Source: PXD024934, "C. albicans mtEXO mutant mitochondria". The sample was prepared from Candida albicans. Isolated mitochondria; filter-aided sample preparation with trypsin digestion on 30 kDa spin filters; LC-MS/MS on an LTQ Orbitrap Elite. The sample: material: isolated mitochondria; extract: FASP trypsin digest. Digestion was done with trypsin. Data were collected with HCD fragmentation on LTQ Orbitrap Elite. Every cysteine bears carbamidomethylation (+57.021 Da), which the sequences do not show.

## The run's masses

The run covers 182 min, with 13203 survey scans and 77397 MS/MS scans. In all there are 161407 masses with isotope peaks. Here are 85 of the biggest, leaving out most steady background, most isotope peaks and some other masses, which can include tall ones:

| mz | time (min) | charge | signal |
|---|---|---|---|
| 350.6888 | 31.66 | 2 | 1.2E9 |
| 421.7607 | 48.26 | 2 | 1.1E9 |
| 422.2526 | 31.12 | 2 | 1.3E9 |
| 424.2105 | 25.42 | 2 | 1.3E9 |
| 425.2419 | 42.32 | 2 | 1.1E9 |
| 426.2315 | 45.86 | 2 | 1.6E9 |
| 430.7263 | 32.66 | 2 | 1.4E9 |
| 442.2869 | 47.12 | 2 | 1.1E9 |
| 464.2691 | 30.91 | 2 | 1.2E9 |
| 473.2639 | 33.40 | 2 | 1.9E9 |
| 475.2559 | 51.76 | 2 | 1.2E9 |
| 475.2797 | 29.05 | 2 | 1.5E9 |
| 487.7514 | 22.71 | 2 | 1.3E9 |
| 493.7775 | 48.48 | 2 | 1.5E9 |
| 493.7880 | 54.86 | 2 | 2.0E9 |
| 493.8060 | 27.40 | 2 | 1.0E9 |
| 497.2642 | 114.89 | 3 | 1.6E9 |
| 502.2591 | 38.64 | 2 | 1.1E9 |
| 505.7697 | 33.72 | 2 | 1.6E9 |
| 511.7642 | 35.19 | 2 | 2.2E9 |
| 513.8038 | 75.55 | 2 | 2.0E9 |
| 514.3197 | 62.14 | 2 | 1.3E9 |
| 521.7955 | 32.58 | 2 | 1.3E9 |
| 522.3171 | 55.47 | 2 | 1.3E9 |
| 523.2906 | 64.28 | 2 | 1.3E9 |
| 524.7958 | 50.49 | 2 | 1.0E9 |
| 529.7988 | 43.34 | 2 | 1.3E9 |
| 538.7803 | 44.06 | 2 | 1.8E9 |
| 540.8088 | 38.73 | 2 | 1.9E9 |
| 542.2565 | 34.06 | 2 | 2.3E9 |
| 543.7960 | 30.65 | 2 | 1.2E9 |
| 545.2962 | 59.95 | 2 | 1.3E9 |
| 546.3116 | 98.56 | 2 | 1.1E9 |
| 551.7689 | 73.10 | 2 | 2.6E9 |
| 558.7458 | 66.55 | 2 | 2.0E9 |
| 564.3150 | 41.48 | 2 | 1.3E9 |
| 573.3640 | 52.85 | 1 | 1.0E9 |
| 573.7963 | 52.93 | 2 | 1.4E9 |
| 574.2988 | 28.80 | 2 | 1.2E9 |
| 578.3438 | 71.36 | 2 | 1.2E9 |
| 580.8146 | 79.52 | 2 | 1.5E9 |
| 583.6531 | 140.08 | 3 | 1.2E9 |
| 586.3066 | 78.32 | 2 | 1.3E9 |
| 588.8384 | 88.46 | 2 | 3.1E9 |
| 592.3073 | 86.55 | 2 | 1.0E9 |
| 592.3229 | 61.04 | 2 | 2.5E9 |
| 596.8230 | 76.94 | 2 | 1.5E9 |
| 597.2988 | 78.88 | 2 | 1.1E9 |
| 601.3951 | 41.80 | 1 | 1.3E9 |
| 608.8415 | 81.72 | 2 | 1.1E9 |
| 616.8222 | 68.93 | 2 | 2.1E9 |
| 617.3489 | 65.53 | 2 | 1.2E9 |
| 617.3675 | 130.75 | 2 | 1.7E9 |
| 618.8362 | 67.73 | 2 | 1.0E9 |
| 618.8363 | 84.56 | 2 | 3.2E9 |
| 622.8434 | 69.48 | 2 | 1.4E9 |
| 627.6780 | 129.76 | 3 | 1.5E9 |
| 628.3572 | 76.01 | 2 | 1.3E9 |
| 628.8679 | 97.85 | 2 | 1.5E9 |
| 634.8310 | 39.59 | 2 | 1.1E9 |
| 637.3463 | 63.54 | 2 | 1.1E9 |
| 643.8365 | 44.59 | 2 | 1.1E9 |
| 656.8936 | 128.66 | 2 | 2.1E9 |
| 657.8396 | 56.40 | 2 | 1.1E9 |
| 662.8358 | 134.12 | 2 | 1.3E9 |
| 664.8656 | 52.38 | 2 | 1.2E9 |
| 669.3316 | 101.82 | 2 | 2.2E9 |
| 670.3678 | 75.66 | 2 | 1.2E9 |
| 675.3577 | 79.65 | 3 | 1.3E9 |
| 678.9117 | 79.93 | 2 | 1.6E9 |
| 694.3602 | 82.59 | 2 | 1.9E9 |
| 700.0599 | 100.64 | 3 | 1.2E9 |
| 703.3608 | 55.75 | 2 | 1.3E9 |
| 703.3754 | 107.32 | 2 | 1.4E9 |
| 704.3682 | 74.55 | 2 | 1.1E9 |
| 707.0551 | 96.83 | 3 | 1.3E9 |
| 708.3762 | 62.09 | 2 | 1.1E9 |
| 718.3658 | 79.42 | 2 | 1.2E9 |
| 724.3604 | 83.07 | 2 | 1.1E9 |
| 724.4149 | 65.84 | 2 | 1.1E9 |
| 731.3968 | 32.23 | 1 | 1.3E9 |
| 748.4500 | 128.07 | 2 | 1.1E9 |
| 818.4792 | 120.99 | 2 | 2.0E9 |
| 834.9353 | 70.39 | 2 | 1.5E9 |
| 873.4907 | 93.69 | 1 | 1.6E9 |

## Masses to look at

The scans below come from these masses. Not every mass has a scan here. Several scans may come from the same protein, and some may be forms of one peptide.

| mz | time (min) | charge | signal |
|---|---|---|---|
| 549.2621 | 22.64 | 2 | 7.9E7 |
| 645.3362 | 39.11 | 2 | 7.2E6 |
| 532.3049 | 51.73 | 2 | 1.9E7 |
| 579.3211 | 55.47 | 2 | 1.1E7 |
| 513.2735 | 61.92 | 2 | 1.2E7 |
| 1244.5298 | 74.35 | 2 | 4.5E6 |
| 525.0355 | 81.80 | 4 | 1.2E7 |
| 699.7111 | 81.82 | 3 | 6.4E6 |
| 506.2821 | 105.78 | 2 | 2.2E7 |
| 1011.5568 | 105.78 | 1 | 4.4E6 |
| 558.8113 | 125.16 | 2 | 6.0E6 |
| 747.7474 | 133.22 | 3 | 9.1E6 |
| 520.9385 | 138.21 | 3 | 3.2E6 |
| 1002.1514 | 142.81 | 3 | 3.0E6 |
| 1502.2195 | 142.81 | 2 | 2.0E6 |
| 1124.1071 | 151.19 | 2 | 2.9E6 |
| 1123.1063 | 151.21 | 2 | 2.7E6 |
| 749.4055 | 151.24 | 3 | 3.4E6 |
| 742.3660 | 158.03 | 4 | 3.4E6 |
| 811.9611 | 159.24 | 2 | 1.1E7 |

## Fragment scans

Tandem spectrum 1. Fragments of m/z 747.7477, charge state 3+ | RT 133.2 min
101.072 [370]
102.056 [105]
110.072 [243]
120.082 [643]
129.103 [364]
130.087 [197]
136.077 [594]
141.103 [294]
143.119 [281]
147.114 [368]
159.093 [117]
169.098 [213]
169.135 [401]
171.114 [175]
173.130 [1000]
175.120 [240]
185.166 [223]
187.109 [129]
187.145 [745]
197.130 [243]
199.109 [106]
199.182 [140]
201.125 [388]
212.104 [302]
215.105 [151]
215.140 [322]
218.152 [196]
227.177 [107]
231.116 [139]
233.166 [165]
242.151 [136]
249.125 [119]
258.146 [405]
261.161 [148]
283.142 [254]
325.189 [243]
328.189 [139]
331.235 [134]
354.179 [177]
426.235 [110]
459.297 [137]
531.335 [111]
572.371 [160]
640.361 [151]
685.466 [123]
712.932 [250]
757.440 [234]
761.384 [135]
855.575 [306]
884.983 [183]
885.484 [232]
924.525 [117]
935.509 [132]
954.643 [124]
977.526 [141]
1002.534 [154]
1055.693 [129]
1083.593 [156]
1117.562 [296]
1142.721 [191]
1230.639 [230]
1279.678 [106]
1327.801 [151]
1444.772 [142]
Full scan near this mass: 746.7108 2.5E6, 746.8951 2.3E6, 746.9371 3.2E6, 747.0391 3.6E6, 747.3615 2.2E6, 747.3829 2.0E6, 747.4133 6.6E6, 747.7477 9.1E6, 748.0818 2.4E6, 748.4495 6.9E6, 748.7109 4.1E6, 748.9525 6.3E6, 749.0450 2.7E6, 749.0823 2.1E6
Ions assigned: 101.072 is Q immonium | 102.056 is E immonium | 173.130 is a(2) | 175.120 is y(1) | 201.125 is b(2) | 258.146 is b(3) | 325.189 is internal-PNL | 426.235 is internal-ITPN | 531.335 is y(4) | 761.384 is y(6) | 884.983 is y(15)^2 | 885.484 is y(15)^2 13C | 935.509 is y(16)^2 | 1002.534 is y(8) | 1117.562 is y(9) | 1230.639 is y(10) | 1444.772 is y(12)
Best match: SLGITPNLTLLDQLDDEKVR via the M+1 peak (prob. 99%)

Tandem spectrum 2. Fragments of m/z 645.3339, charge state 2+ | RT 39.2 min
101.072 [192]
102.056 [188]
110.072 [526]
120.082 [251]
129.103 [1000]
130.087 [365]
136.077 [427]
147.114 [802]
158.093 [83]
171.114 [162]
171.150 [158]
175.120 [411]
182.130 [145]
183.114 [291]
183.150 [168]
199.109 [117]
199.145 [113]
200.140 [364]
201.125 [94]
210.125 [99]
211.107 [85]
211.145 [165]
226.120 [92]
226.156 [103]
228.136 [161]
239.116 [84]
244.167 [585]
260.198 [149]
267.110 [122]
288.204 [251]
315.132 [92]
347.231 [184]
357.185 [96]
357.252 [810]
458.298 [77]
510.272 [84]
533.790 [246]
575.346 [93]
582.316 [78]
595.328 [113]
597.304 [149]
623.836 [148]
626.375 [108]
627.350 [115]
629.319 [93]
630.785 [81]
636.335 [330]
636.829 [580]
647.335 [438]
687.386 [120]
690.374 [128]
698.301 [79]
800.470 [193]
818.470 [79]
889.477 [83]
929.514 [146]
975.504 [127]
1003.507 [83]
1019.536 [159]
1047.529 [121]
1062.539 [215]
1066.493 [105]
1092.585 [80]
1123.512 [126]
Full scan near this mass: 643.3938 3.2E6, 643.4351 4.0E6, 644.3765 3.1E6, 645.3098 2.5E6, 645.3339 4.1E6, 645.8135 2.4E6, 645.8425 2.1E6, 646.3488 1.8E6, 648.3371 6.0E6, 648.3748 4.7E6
Ions assigned: 101.072 is a(1) | 102.056 is E immonium | 129.103 is y(1)-H2O | 130.087 is y(1)-NH3 | 147.114 is y(1) | 200.140 is a(2) | 210.125 is b(2)-H2O | 211.107 is b(2)-NH3 | 228.136 is b(2) | 260.198 is y(2) | 347.231 is y(3) | 357.185 is b(3) | 575.346 is y(5) | 636.335 is prec-H2O^2 | 636.829 is prec-NH3^2 | 690.374 is y(6) | 698.301 is b(6)-NH3 | 800.470 is y(7)-H2O | 818.470 is y(7) | 1062.539 is y(9)
Best match: QVEDKDLDSLK (prob. 99%)

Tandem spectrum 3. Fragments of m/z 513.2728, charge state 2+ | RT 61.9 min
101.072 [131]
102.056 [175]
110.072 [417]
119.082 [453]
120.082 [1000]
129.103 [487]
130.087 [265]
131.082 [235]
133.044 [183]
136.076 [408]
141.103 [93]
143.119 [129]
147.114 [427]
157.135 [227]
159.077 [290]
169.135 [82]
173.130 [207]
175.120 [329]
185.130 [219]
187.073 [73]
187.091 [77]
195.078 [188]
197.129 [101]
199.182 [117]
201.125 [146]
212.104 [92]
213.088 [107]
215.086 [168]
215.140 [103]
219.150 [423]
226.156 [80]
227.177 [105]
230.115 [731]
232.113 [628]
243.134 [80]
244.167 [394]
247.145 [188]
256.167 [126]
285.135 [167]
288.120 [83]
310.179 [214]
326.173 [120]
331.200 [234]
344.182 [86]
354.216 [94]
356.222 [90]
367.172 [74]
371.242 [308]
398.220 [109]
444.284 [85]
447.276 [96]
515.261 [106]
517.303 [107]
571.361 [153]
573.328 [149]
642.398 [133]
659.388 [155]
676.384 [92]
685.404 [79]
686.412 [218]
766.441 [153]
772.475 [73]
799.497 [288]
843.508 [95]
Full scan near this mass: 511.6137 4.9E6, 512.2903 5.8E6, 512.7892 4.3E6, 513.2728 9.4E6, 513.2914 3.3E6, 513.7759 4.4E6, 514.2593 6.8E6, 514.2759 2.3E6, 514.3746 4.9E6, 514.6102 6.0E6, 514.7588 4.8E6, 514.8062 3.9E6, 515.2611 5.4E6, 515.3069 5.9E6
Ions assigned: 102.056 is E immonium | 129.103 is y(1)-H2O | 130.087 is y(1)-NH3 | 133.044 is a(1) | 136.076 is Y immonium | 147.114 is y(1) | 232.113 is a(2) | 310.179 is y(2) | 766.441 is y(6)
Best match: CVETLLYK (prob. 35%); another sequence or form (prob. 65%)

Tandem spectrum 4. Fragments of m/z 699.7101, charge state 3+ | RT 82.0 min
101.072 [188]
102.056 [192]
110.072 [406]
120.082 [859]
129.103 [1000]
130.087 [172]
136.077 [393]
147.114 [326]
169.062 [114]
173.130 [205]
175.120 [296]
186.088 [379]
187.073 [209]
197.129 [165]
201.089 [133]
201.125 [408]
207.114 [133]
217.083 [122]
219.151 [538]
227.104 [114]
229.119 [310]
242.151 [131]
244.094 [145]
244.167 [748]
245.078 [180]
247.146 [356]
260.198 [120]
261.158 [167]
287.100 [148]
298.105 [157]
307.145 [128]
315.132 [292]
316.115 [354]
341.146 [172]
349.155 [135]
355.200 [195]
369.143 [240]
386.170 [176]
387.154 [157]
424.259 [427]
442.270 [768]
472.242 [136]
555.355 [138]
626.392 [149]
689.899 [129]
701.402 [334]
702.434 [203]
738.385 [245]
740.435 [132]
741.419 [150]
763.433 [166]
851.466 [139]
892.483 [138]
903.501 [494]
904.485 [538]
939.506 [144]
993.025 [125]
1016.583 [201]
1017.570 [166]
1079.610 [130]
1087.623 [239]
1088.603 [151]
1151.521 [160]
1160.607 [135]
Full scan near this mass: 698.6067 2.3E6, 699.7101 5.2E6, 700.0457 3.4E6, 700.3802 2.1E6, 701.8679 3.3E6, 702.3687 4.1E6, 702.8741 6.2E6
Ions assigned: 101.072 is Q immonium | 110.072 is H immonium | 120.082 is F immonium | 129.103 is y(1)-H2O | 130.087 is y(1)-NH3 | 147.114 is y(1) | 201.125 is a(2) | 229.119 is b(2) | 261.158 is y(3) | 689.899 is y(13)^2 | 763.433 is y(14)^2 | 1079.610 is y(10)
Best match: IDTNQFSVITHDRPLVGGK (prob. 90%)

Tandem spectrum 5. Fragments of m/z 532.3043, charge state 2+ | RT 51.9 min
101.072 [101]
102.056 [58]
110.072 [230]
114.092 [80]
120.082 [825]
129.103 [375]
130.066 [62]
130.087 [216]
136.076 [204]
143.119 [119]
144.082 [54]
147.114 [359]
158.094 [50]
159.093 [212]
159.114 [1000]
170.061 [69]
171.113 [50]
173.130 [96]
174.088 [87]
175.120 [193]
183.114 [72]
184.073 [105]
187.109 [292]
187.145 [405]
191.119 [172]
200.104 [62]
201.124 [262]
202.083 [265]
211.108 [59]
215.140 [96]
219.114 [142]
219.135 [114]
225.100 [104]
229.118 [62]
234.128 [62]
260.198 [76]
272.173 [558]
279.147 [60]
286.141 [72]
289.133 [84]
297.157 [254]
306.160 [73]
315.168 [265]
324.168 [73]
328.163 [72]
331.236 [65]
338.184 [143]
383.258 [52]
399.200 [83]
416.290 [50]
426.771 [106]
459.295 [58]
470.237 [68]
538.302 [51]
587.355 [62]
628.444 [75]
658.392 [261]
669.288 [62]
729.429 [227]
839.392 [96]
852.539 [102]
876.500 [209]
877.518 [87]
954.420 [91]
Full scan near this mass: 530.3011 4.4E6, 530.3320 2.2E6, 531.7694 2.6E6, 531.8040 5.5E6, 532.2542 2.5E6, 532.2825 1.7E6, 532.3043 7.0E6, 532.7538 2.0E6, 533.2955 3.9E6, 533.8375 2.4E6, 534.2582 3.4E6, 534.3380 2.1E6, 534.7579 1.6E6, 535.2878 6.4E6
Ions assigned: 101.072 is Q immonium | 120.082 is F immonium | 129.103 is y(1)-H2O | 130.087 is y(1)-NH3 | 147.114 is y(1) | 159.114 is a(2) | 187.109 is b(2) | 260.198 is y(2) | 328.163 is internal-AQQ | 331.236 is y(3) | 399.200 is internal-AAQQ | 459.295 is y(4) | 587.355 is y(5) | 658.392 is y(6) | 729.429 is y(7) | 876.500 is y(8)
Best match: SVFAAQQAIK via the M+1 peak (prob. 99%)

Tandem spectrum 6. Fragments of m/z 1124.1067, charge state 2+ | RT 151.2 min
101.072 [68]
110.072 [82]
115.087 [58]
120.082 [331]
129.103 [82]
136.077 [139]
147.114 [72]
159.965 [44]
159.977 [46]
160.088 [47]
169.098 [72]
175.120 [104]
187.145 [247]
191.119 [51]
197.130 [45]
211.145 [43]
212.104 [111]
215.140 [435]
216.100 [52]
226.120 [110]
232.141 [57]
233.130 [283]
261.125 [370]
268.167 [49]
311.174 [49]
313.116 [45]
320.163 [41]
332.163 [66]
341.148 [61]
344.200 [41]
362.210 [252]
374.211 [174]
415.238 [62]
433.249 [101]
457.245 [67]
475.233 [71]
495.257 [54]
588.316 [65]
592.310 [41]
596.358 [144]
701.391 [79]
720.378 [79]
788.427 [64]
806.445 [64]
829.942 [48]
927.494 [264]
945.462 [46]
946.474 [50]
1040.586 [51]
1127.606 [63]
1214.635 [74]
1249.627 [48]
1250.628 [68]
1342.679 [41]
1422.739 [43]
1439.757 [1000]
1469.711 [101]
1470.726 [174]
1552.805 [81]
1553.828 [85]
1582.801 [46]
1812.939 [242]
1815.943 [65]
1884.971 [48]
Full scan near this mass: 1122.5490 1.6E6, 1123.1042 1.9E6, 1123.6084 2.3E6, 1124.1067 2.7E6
Ions assigned: 101.072 is Q immonium | 120.082 is F immonium | 136.077 is Y immonium | 169.098 is internal-AP | 175.120 is y(1) | 187.145 is a(2) | 197.130 is b(2)-H2O | 211.145 is internal-LP | 215.140 is b(2) | 216.100 is internal-QS | 226.120 is internal-PQ | 232.141 is y(2) | 233.130 is internal-PY-CO | 261.125 is internal-PY | 332.163 is internal-APY | 344.200 is b(3)-H2O | 362.210 is b(3) | 374.211 is internal-PYL | 415.238 is b(4)-H2O | 433.249 is b(4) | 475.233 is y(4) | 588.316 is y(5) | 701.391 is y(6) | 720.378 is y(13)^2 | 788.427 is b(7)-H2O | 806.445 is b(7) | 927.494 is y(8) | 1040.586 is y(9) | 1127.606 is y(10) | 1214.635 is y(11) | 1342.679 is y(12) | 1422.739 is y(13)-NH3 | 1439.757 is y(13) | 1552.805 is y(14) | 1812.939 is y(16)
Best match: TLFAPYLPQSSLPELINEGR via the M+2 peak (prob. 99%)

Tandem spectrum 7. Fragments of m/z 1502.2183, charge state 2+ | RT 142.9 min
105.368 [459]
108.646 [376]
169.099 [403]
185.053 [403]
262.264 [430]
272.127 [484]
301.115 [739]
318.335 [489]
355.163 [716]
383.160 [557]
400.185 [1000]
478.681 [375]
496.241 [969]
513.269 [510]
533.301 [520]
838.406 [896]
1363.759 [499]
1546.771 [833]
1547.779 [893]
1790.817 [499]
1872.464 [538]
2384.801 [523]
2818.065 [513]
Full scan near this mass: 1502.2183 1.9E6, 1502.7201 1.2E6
Ions assigned: 169.099 is internal-PA | 272.127 is internal-GDV | 301.115 is b(3) | 383.160 is b(4)-NH3 | 400.185 is b(4) | 496.241 is b(5)-NH3 | 513.269 is b(5) | 533.301 is y(5) | 838.406 is y(15)^2 | 1546.771 is y(14) | 1547.779 is y(14) 13C | 1790.817 is y(16)
Best match: QGDVIVNEIEDDEPAFNNDIELSDLAK via the M+1 peak (prob. 75%); QGDVIVNEIEDDEPAFNN[+0.9840]DIELSDLAK (prob. 5%); another sequence or form (prob. 20%)

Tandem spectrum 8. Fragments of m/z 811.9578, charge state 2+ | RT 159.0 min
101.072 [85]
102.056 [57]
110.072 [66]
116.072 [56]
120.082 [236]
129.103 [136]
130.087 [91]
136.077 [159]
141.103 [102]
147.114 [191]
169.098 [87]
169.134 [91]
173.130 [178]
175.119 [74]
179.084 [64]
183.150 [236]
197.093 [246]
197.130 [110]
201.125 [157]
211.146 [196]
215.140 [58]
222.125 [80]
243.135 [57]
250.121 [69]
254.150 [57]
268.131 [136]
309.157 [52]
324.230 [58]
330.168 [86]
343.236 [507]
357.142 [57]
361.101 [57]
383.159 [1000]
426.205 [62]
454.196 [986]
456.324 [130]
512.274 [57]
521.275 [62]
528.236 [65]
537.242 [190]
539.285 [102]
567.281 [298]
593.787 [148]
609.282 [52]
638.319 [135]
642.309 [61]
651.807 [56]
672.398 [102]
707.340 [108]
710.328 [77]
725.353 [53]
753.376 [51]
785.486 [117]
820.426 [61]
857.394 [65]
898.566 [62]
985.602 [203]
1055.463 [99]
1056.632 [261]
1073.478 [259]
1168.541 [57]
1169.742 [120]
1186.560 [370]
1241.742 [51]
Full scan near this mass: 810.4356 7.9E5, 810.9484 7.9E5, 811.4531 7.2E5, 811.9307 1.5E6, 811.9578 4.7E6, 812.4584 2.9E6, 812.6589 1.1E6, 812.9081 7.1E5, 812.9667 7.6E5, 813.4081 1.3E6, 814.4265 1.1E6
Ions assigned: none made
Best match: no confident match

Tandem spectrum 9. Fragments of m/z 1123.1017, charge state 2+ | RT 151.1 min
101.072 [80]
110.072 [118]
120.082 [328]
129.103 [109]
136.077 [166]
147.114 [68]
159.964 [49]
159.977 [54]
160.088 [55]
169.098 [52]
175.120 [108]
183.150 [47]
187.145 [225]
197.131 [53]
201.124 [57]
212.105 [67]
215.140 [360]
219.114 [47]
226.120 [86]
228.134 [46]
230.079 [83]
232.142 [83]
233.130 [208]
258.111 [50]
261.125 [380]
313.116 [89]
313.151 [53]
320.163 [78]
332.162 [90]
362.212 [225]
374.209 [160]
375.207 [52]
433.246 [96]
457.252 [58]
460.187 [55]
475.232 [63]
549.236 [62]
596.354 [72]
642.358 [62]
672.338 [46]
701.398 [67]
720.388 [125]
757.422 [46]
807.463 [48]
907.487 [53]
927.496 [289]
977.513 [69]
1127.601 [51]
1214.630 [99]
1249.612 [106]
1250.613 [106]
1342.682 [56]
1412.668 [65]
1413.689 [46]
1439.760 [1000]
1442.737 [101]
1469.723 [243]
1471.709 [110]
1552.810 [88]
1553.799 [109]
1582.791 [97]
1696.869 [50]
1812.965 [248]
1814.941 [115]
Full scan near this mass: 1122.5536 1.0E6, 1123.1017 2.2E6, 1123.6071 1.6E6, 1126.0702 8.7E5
Ions assigned: 101.072 is Q immonium | 120.082 is F immonium | 136.077 is Y immonium | 169.098 is internal-AP | 175.120 is y(1) | 187.145 is a(2) | 197.131 is b(2)-H2O | 201.124 is internal-SL | 215.140 is b(2) | 219.114 is internal-FA | 226.120 is internal-PQ | 228.134 is internal-IN | 232.142 is y(2) | 233.130 is internal-PY-CO | 261.125 is internal-PY | 313.151 is internal-PQS | 332.162 is internal-APY | 362.212 is b(3) | 374.209 is internal-PYL | 433.246 is b(4) | 475.232 is y(4) | 701.398 is y(6) | 720.388 is y(13)^2 | 927.496 is y(8) | 1127.601 is y(10) | 1214.630 is y(11) | 1439.760 is y(13) | 1812.965 is y(16)
Best match: TLFAPYLPQSSLPELINEGR (prob. 99%)

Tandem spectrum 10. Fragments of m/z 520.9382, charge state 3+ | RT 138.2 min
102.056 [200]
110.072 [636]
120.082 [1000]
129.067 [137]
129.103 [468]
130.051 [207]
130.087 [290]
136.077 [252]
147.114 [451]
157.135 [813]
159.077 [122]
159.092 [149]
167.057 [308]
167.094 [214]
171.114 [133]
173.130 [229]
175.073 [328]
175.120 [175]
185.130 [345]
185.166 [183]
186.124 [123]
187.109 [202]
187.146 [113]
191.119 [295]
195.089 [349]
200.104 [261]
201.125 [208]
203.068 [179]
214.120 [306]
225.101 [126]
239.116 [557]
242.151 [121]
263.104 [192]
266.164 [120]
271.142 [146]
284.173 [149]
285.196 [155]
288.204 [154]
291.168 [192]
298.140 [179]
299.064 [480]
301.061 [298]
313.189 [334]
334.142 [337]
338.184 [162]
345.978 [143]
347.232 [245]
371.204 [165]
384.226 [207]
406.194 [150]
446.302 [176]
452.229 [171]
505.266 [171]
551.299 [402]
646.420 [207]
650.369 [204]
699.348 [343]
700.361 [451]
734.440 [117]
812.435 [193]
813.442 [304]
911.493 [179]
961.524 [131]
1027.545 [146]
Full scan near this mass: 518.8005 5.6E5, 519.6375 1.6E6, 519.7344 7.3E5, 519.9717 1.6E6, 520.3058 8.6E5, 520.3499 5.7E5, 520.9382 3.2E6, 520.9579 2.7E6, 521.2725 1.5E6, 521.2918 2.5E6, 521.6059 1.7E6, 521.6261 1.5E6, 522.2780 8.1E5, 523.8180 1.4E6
Ions assigned: 102.056 is E immonium | 110.072 is H immonium | 120.082 is F immonium | 129.103 is y(1)-H2O | 130.087 is y(1)-NH3 | 147.114 is y(1) | 175.073 is a(2) | 203.068 is b(2) | 266.164 is y(2)-H2O | 284.173 is y(2) | 298.140 is b(3)-H2O | 334.142 is internal-AFD | 371.204 is y(3) | 505.266 is y(9)-H2O^2 | 700.361 is y(6) | 813.442 is y(7) | 1027.545 is y(9)
Best match: DSLAFDVISEISHK (prob. 99%)
Likely interfering peptide: THVNVVVIGHVDSGK, charge 3, m/z 520.96; its peaks: 239.116 is b(2) | 291.168 is y(3) | 338.184 is b(3) | 406.194 is y(4) | 452.229 is b(4) | 551.299 is b(5) | 650.369 is b(6) | 699.348 is y(7) | 812.435 is y(8) | 911.493 is y(9)

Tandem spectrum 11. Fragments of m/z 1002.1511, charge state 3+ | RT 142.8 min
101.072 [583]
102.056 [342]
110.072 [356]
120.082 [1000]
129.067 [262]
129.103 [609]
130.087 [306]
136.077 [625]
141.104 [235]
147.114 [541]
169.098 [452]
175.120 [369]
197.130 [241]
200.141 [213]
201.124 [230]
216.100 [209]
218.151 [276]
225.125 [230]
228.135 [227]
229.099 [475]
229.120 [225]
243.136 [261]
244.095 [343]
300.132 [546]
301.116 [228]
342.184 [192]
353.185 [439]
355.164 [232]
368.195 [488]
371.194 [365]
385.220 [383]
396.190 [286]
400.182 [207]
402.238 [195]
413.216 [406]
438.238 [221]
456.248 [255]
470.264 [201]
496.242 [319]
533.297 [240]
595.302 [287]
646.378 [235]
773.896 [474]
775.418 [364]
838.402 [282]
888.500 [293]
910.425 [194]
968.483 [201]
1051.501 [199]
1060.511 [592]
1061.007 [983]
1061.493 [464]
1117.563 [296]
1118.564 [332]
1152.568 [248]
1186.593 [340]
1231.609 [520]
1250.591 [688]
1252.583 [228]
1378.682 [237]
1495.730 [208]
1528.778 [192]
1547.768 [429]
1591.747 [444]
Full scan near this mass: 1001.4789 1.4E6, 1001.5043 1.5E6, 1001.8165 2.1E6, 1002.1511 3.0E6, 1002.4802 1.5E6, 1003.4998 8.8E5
Ions assigned: 101.072 is a(1) | 102.056 is E immonium | 120.082 is F immonium | 129.103 is y(1)-H2O | 130.087 is y(1)-NH3 | 147.114 is y(1) | 200.141 is y(2)-H2O | 201.124 is y(2)-NH3 | 218.151 is y(2) | 301.116 is b(3) | 400.182 is b(4) | 456.248 is internal-IVNE | 496.242 is b(5)-NH3 | 533.297 is y(5) | 595.302 is b(6)-NH3 | 646.378 is y(6) | 773.896 is y(14)^2 | 775.418 is y(7) | 838.402 is y(15)^2 | 888.500 is y(8) | 1117.563 is y(10) | 1118.564 is y(10) 13C | 1231.609 is y(11) | 1378.682 is y(12) | 1528.778 is y(14)-H2O
Best match: QGDVIVNEIEDDEPAFNNDIELSDLAK via the M+2 peak (prob. 95%)

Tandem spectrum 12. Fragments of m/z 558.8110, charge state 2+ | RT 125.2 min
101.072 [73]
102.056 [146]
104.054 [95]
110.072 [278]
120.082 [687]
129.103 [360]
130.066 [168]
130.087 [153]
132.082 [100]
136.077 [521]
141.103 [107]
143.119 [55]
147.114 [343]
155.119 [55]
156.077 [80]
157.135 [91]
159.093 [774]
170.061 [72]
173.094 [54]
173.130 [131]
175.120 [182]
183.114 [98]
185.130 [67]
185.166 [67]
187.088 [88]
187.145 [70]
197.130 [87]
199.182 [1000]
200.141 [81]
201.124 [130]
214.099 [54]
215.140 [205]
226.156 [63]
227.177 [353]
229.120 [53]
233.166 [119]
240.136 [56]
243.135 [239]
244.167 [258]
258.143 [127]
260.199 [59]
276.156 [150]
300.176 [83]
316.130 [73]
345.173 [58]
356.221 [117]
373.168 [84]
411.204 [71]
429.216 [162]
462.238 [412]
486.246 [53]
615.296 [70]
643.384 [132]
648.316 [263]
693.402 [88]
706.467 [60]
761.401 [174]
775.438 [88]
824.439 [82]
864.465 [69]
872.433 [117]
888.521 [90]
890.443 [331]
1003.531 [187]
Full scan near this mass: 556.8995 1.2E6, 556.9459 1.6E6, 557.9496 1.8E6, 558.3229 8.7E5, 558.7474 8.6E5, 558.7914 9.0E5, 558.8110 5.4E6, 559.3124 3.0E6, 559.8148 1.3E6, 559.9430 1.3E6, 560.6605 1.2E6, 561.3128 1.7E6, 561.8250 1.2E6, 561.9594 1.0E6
Ions assigned: 102.056 is E immonium | 129.103 is y(1)-H2O | 130.087 is y(1)-NH3 | 147.114 is y(1) | 159.093 is W immonium | 199.182 is a(2) | 215.140 is internal-LE-CO | 227.177 is b(2) | 243.135 is internal-LE | 258.143 is y(2)-H2O | 276.156 is y(2) | 316.130 is internal-WE | 345.173 is internal-WW-CO | 356.221 is b(3) | 373.168 is internal-WW | 411.204 is internal-ELW-H2O | 429.216 is internal-ELW | 462.238 is y(3) | 615.296 is internal-ELWW | 648.316 is y(4) | 761.401 is y(5) | 872.433 is y(6)-H2O | 890.443 is y(6) | 1003.531 is y(7)
Best match: ILELWWEK (prob. 99%)

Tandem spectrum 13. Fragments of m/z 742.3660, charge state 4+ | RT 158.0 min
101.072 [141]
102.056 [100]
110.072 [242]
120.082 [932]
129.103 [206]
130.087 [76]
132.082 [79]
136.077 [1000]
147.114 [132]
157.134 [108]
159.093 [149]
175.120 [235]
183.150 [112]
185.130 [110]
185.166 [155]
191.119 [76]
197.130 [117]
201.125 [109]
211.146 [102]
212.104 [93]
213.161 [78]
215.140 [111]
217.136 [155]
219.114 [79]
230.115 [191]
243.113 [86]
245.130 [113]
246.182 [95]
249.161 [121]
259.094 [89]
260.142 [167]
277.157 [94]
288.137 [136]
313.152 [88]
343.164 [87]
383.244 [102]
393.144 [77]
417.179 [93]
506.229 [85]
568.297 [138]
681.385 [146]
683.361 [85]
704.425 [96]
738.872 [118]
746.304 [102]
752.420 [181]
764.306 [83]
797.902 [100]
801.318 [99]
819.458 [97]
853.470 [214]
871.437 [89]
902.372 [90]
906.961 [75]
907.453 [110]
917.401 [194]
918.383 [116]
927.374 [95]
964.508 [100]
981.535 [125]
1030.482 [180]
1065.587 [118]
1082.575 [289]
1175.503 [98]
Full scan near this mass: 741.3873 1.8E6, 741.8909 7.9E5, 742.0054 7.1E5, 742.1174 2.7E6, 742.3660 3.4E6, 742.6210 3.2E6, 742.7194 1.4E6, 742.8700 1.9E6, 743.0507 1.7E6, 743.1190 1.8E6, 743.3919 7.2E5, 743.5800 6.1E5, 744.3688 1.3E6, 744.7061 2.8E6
Ions assigned: 101.072 is Q immonium | 102.056 is a(1) | 110.072 is H immonium | 120.082 is F immonium | 129.103 is y(1)-H2O | 130.087 is y(1)-NH3 | 136.077 is Y immonium | 147.114 is y(1) | 157.134 is internal-IA-CO | 185.130 is internal-IA | 191.119 is internal-AF-CO | 212.104 is internal-TQ-H2O | 219.114 is internal-AF | 230.115 is internal-TQ | 243.113 is internal-QN | 246.182 is y(2) | 249.161 is internal-YL-CO | 259.094 is b(2) | 277.157 is internal-YL | 343.164 is internal-LND | 383.244 is y(3) | 393.144 is internal-NDY | 506.229 is internal-YLND | 683.361 is y(12)^2 | 704.425 is y(6) | 738.872 is y(13)-NH3^2 | 746.304 is b(6)-H2O | 764.306 is b(6) | 797.902 is y(14)^2 | 819.458 is y(7) | 871.437 is y(15)^2 | 906.961 is y(16)^2 | 927.374 is b(7) | 1065.587 is y(9)
Best match: EEYLNDYIIAFTQNGEFVDHALHVK via the M+1 peak (prob. 95%)

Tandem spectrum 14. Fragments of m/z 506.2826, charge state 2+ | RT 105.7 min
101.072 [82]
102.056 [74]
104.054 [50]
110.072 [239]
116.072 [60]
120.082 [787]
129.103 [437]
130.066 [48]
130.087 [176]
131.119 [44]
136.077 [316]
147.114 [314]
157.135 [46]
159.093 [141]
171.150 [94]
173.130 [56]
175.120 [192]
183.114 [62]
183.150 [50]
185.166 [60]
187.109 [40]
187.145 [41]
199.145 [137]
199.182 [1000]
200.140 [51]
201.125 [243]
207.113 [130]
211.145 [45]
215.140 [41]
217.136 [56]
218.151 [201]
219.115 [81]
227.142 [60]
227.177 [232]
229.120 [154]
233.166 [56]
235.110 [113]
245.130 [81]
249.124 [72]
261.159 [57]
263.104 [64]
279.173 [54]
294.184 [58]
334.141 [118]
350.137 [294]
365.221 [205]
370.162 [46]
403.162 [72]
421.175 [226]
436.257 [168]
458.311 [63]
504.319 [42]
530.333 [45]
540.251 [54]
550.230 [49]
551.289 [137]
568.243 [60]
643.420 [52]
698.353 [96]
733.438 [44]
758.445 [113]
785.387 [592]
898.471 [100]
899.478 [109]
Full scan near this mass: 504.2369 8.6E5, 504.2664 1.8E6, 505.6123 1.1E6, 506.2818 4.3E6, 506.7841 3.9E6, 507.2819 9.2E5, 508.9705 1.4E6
Ions assigned: 120.082 is F immonium | 129.103 is y(1)-H2O | 130.087 is y(1)-NH3 | 147.114 is y(1) | 199.182 is a(2) | 200.140 is y(2)-H2O | 201.125 is y(2)-NH3 | 207.113 is internal-SF-CO | 218.151 is y(2) | 219.115 is internal-AF | 227.177 is b(2) | 235.110 is internal-SF | 263.104 is internal-FD | 334.141 is internal-FDA | 350.137 is internal-SFD | 365.221 is y(3) | 421.175 is internal-SFDA | 436.257 is y(4) | 551.289 is y(5) | 698.353 is y(6) | 785.387 is y(7) | 898.471 is y(8) | 899.478 is y(8) 13C
Best match: LLSFDAFAK (prob. 99%)

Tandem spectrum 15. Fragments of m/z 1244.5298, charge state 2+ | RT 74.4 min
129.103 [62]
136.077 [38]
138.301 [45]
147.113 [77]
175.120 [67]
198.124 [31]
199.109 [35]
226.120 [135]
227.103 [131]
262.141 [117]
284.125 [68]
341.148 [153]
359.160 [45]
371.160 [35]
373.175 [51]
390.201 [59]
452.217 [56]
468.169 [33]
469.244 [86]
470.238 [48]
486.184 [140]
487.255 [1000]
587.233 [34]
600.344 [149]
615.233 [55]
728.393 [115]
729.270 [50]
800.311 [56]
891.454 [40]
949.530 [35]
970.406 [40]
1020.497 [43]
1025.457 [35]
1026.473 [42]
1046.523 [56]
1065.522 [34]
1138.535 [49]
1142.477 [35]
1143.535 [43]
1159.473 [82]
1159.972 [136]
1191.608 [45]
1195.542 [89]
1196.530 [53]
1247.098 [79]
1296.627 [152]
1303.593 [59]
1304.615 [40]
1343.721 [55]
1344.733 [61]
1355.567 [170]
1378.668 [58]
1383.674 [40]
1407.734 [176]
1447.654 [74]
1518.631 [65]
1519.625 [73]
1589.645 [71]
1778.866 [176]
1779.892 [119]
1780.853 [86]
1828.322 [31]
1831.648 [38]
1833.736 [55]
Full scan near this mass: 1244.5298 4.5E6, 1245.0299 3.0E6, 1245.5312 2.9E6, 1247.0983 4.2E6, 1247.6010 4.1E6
Ions assigned: 129.103 is y(1)-H2O | 136.077 is Y immonium | 147.113 is y(1) | 198.124 is internal-PQ-CO | 199.109 is internal-PE-CO | 226.120 is internal-PQ | 227.103 is internal-PE | 262.141 is y(2) | 284.125 is internal-PEG | 341.148 is internal-PQD | 373.175 is y(3)-NH3 | 390.201 is y(3) | 469.244 is y(4)-H2O | 486.184 is internal-PEGSD | 487.255 is y(4) | 600.344 is y(5) | 728.393 is y(7) | 891.454 is y(8) | 970.406 is b(10) | 1138.535 is y(10) | 1159.473 is y(21)^2 | 1159.972 is y(21)^2 13C | 1195.542 is y(11) | 1355.567 is y(12) | 1518.631 is y(13) | 1519.625 is y(13) 13C | 1589.645 is y(14)
Best match: GLPEGSDENAYCGSCYGALPQDK (prob. 99%)

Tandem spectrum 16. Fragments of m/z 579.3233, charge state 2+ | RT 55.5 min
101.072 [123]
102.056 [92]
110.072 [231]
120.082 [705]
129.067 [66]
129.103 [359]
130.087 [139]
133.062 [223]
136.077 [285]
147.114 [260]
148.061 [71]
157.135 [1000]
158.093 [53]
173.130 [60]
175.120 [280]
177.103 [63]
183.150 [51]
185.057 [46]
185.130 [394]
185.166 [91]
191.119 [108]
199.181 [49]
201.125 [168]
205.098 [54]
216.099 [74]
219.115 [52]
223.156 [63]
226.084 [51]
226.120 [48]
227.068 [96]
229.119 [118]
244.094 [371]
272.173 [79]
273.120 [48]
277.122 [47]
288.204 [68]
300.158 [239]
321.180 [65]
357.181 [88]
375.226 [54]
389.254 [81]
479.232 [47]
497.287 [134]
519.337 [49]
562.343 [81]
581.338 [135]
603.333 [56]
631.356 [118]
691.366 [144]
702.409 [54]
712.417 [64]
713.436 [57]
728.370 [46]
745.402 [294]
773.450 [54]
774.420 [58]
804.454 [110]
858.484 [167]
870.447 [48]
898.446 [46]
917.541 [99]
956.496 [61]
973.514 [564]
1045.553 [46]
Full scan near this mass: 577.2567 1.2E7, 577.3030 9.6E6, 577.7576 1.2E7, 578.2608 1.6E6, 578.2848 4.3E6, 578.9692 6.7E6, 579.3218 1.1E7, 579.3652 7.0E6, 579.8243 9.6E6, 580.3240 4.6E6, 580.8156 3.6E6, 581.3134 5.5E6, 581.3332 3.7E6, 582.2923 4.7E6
Ions assigned: 101.072 is Q immonium | 157.135 is a(2) | 158.093 is y(1)-NH3 | 175.120 is y(1) | 185.130 is b(2) | 288.204 is y(2) | 300.158 is b(3) | 389.254 is y(3) | 631.356 is y(5) | 728.370 is y(6)-NH3 | 745.402 is y(6) | 858.484 is y(7) | 973.514 is y(8)
Best match: AIDLNNQTLR (prob. 99%)

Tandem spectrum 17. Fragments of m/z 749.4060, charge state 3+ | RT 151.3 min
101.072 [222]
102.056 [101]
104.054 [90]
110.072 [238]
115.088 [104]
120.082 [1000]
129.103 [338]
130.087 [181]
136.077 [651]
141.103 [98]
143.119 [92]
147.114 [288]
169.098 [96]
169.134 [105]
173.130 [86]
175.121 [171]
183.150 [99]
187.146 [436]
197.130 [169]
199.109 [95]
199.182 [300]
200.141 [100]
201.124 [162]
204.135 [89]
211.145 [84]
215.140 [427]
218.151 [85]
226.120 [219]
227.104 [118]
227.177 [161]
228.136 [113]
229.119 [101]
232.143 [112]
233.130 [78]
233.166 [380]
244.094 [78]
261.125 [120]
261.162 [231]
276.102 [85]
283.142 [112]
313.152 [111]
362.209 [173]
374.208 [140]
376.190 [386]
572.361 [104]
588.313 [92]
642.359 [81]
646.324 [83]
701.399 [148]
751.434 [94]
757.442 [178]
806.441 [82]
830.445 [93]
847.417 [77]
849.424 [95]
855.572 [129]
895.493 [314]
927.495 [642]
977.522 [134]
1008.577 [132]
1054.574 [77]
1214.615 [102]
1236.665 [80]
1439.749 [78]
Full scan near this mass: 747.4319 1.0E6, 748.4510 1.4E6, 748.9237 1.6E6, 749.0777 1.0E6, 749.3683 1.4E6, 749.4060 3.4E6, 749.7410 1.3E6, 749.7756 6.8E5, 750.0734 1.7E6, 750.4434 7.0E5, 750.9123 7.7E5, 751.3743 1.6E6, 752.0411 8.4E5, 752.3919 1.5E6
Ions assigned: 101.072 is Q immonium | 102.056 is E immonium | 120.082 is F immonium | 136.077 is Y immonium | 175.121 is y(1) | 187.146 is a(2) | 197.130 is b(2)-H2O | 215.140 is b(2) | 232.143 is y(2) | 313.152 is internal-PQS | 362.209 is b(3) | 374.208 is internal-PYL | 588.313 is y(5) | 701.399 is y(6) | 806.441 is b(7) | 830.445 is y(7) | 927.495 is y(8) | 1439.749 is y(13)
Best match: TLFAPYLPQSSLPELINEGR via the M+1 peak (prob. 99%)

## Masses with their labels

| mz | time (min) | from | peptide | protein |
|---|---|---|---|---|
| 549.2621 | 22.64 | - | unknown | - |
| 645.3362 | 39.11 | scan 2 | QVEDKDLDSLK | SSD1 |
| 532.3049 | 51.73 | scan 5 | SVFAAQQAIK via the M+1 peak | ERV46 |
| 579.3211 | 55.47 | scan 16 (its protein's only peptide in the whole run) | AIDLNNQTLR | PMI1 (rests on one peptide) |
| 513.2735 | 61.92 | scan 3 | CVETLLYK (only a guess) | SSD1, if the peptide is right |
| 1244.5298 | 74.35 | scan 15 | GLPEGSDENAYCGSCYGALPQDK | ERV46 |
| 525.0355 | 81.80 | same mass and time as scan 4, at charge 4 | IDTNQFSVITHDRPLVGGK | ERV46 |
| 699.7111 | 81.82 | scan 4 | IDTNQFSVITHDRPLVGGK | ERV46 |
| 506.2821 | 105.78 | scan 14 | LLSFDAFAK | ERV46 |
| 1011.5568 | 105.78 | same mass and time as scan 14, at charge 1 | LLSFDAFAK | ERV46 |
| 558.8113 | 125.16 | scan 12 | ILELWWEK | SSD1 |
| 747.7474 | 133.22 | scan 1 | SLGITPNLTLLDQLDDEKVR via the M+1 peak | SSD1 |
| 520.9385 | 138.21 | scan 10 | DSLAFDVISEISHK | SSD1 |
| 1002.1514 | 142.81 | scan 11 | QGDVIVNEIEDDEPAFNNDIELSDLAK via the M+2 peak | ERV46 |
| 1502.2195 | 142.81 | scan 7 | QGDVIVNEIEDDEPAFNNDIELSDLAK via the M+1 peak (uncertain) | ERV46 |
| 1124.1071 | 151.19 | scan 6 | TLFAPYLPQSSLPELINEGR via the M+2 peak | SSD1 |
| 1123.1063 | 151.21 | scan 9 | TLFAPYLPQSSLPELINEGR | SSD1 |
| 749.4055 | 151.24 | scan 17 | TLFAPYLPQSSLPELINEGR via the M+1 peak | SSD1 |
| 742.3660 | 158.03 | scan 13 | EEYLNDYIIAFTQNGEFVDHALHVK via the M+1 peak | SSD1 |
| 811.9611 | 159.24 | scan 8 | unknown | - |

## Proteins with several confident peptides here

- Scans 1, 2, 6, 9, 10, 12, 13 and 17: 6 peptides of Virulence protein SSD1 (SSD1, Q5AK62). These scans cover residues 334-353, 672-696, 835-854, 862-875, 1003-1013 and 1097-1104 of its 1274 residues. Scan 3 may belong here too.
- Scans 4, 5, 7, 11, 14 and 15: 5 peptides of Endoplasmic reticulum-Golgi intermediate compartment protein (ERV46, Q59X92). These scans cover residues 7-15, 114-163, 320-338 and 400-409 of its 414 residues.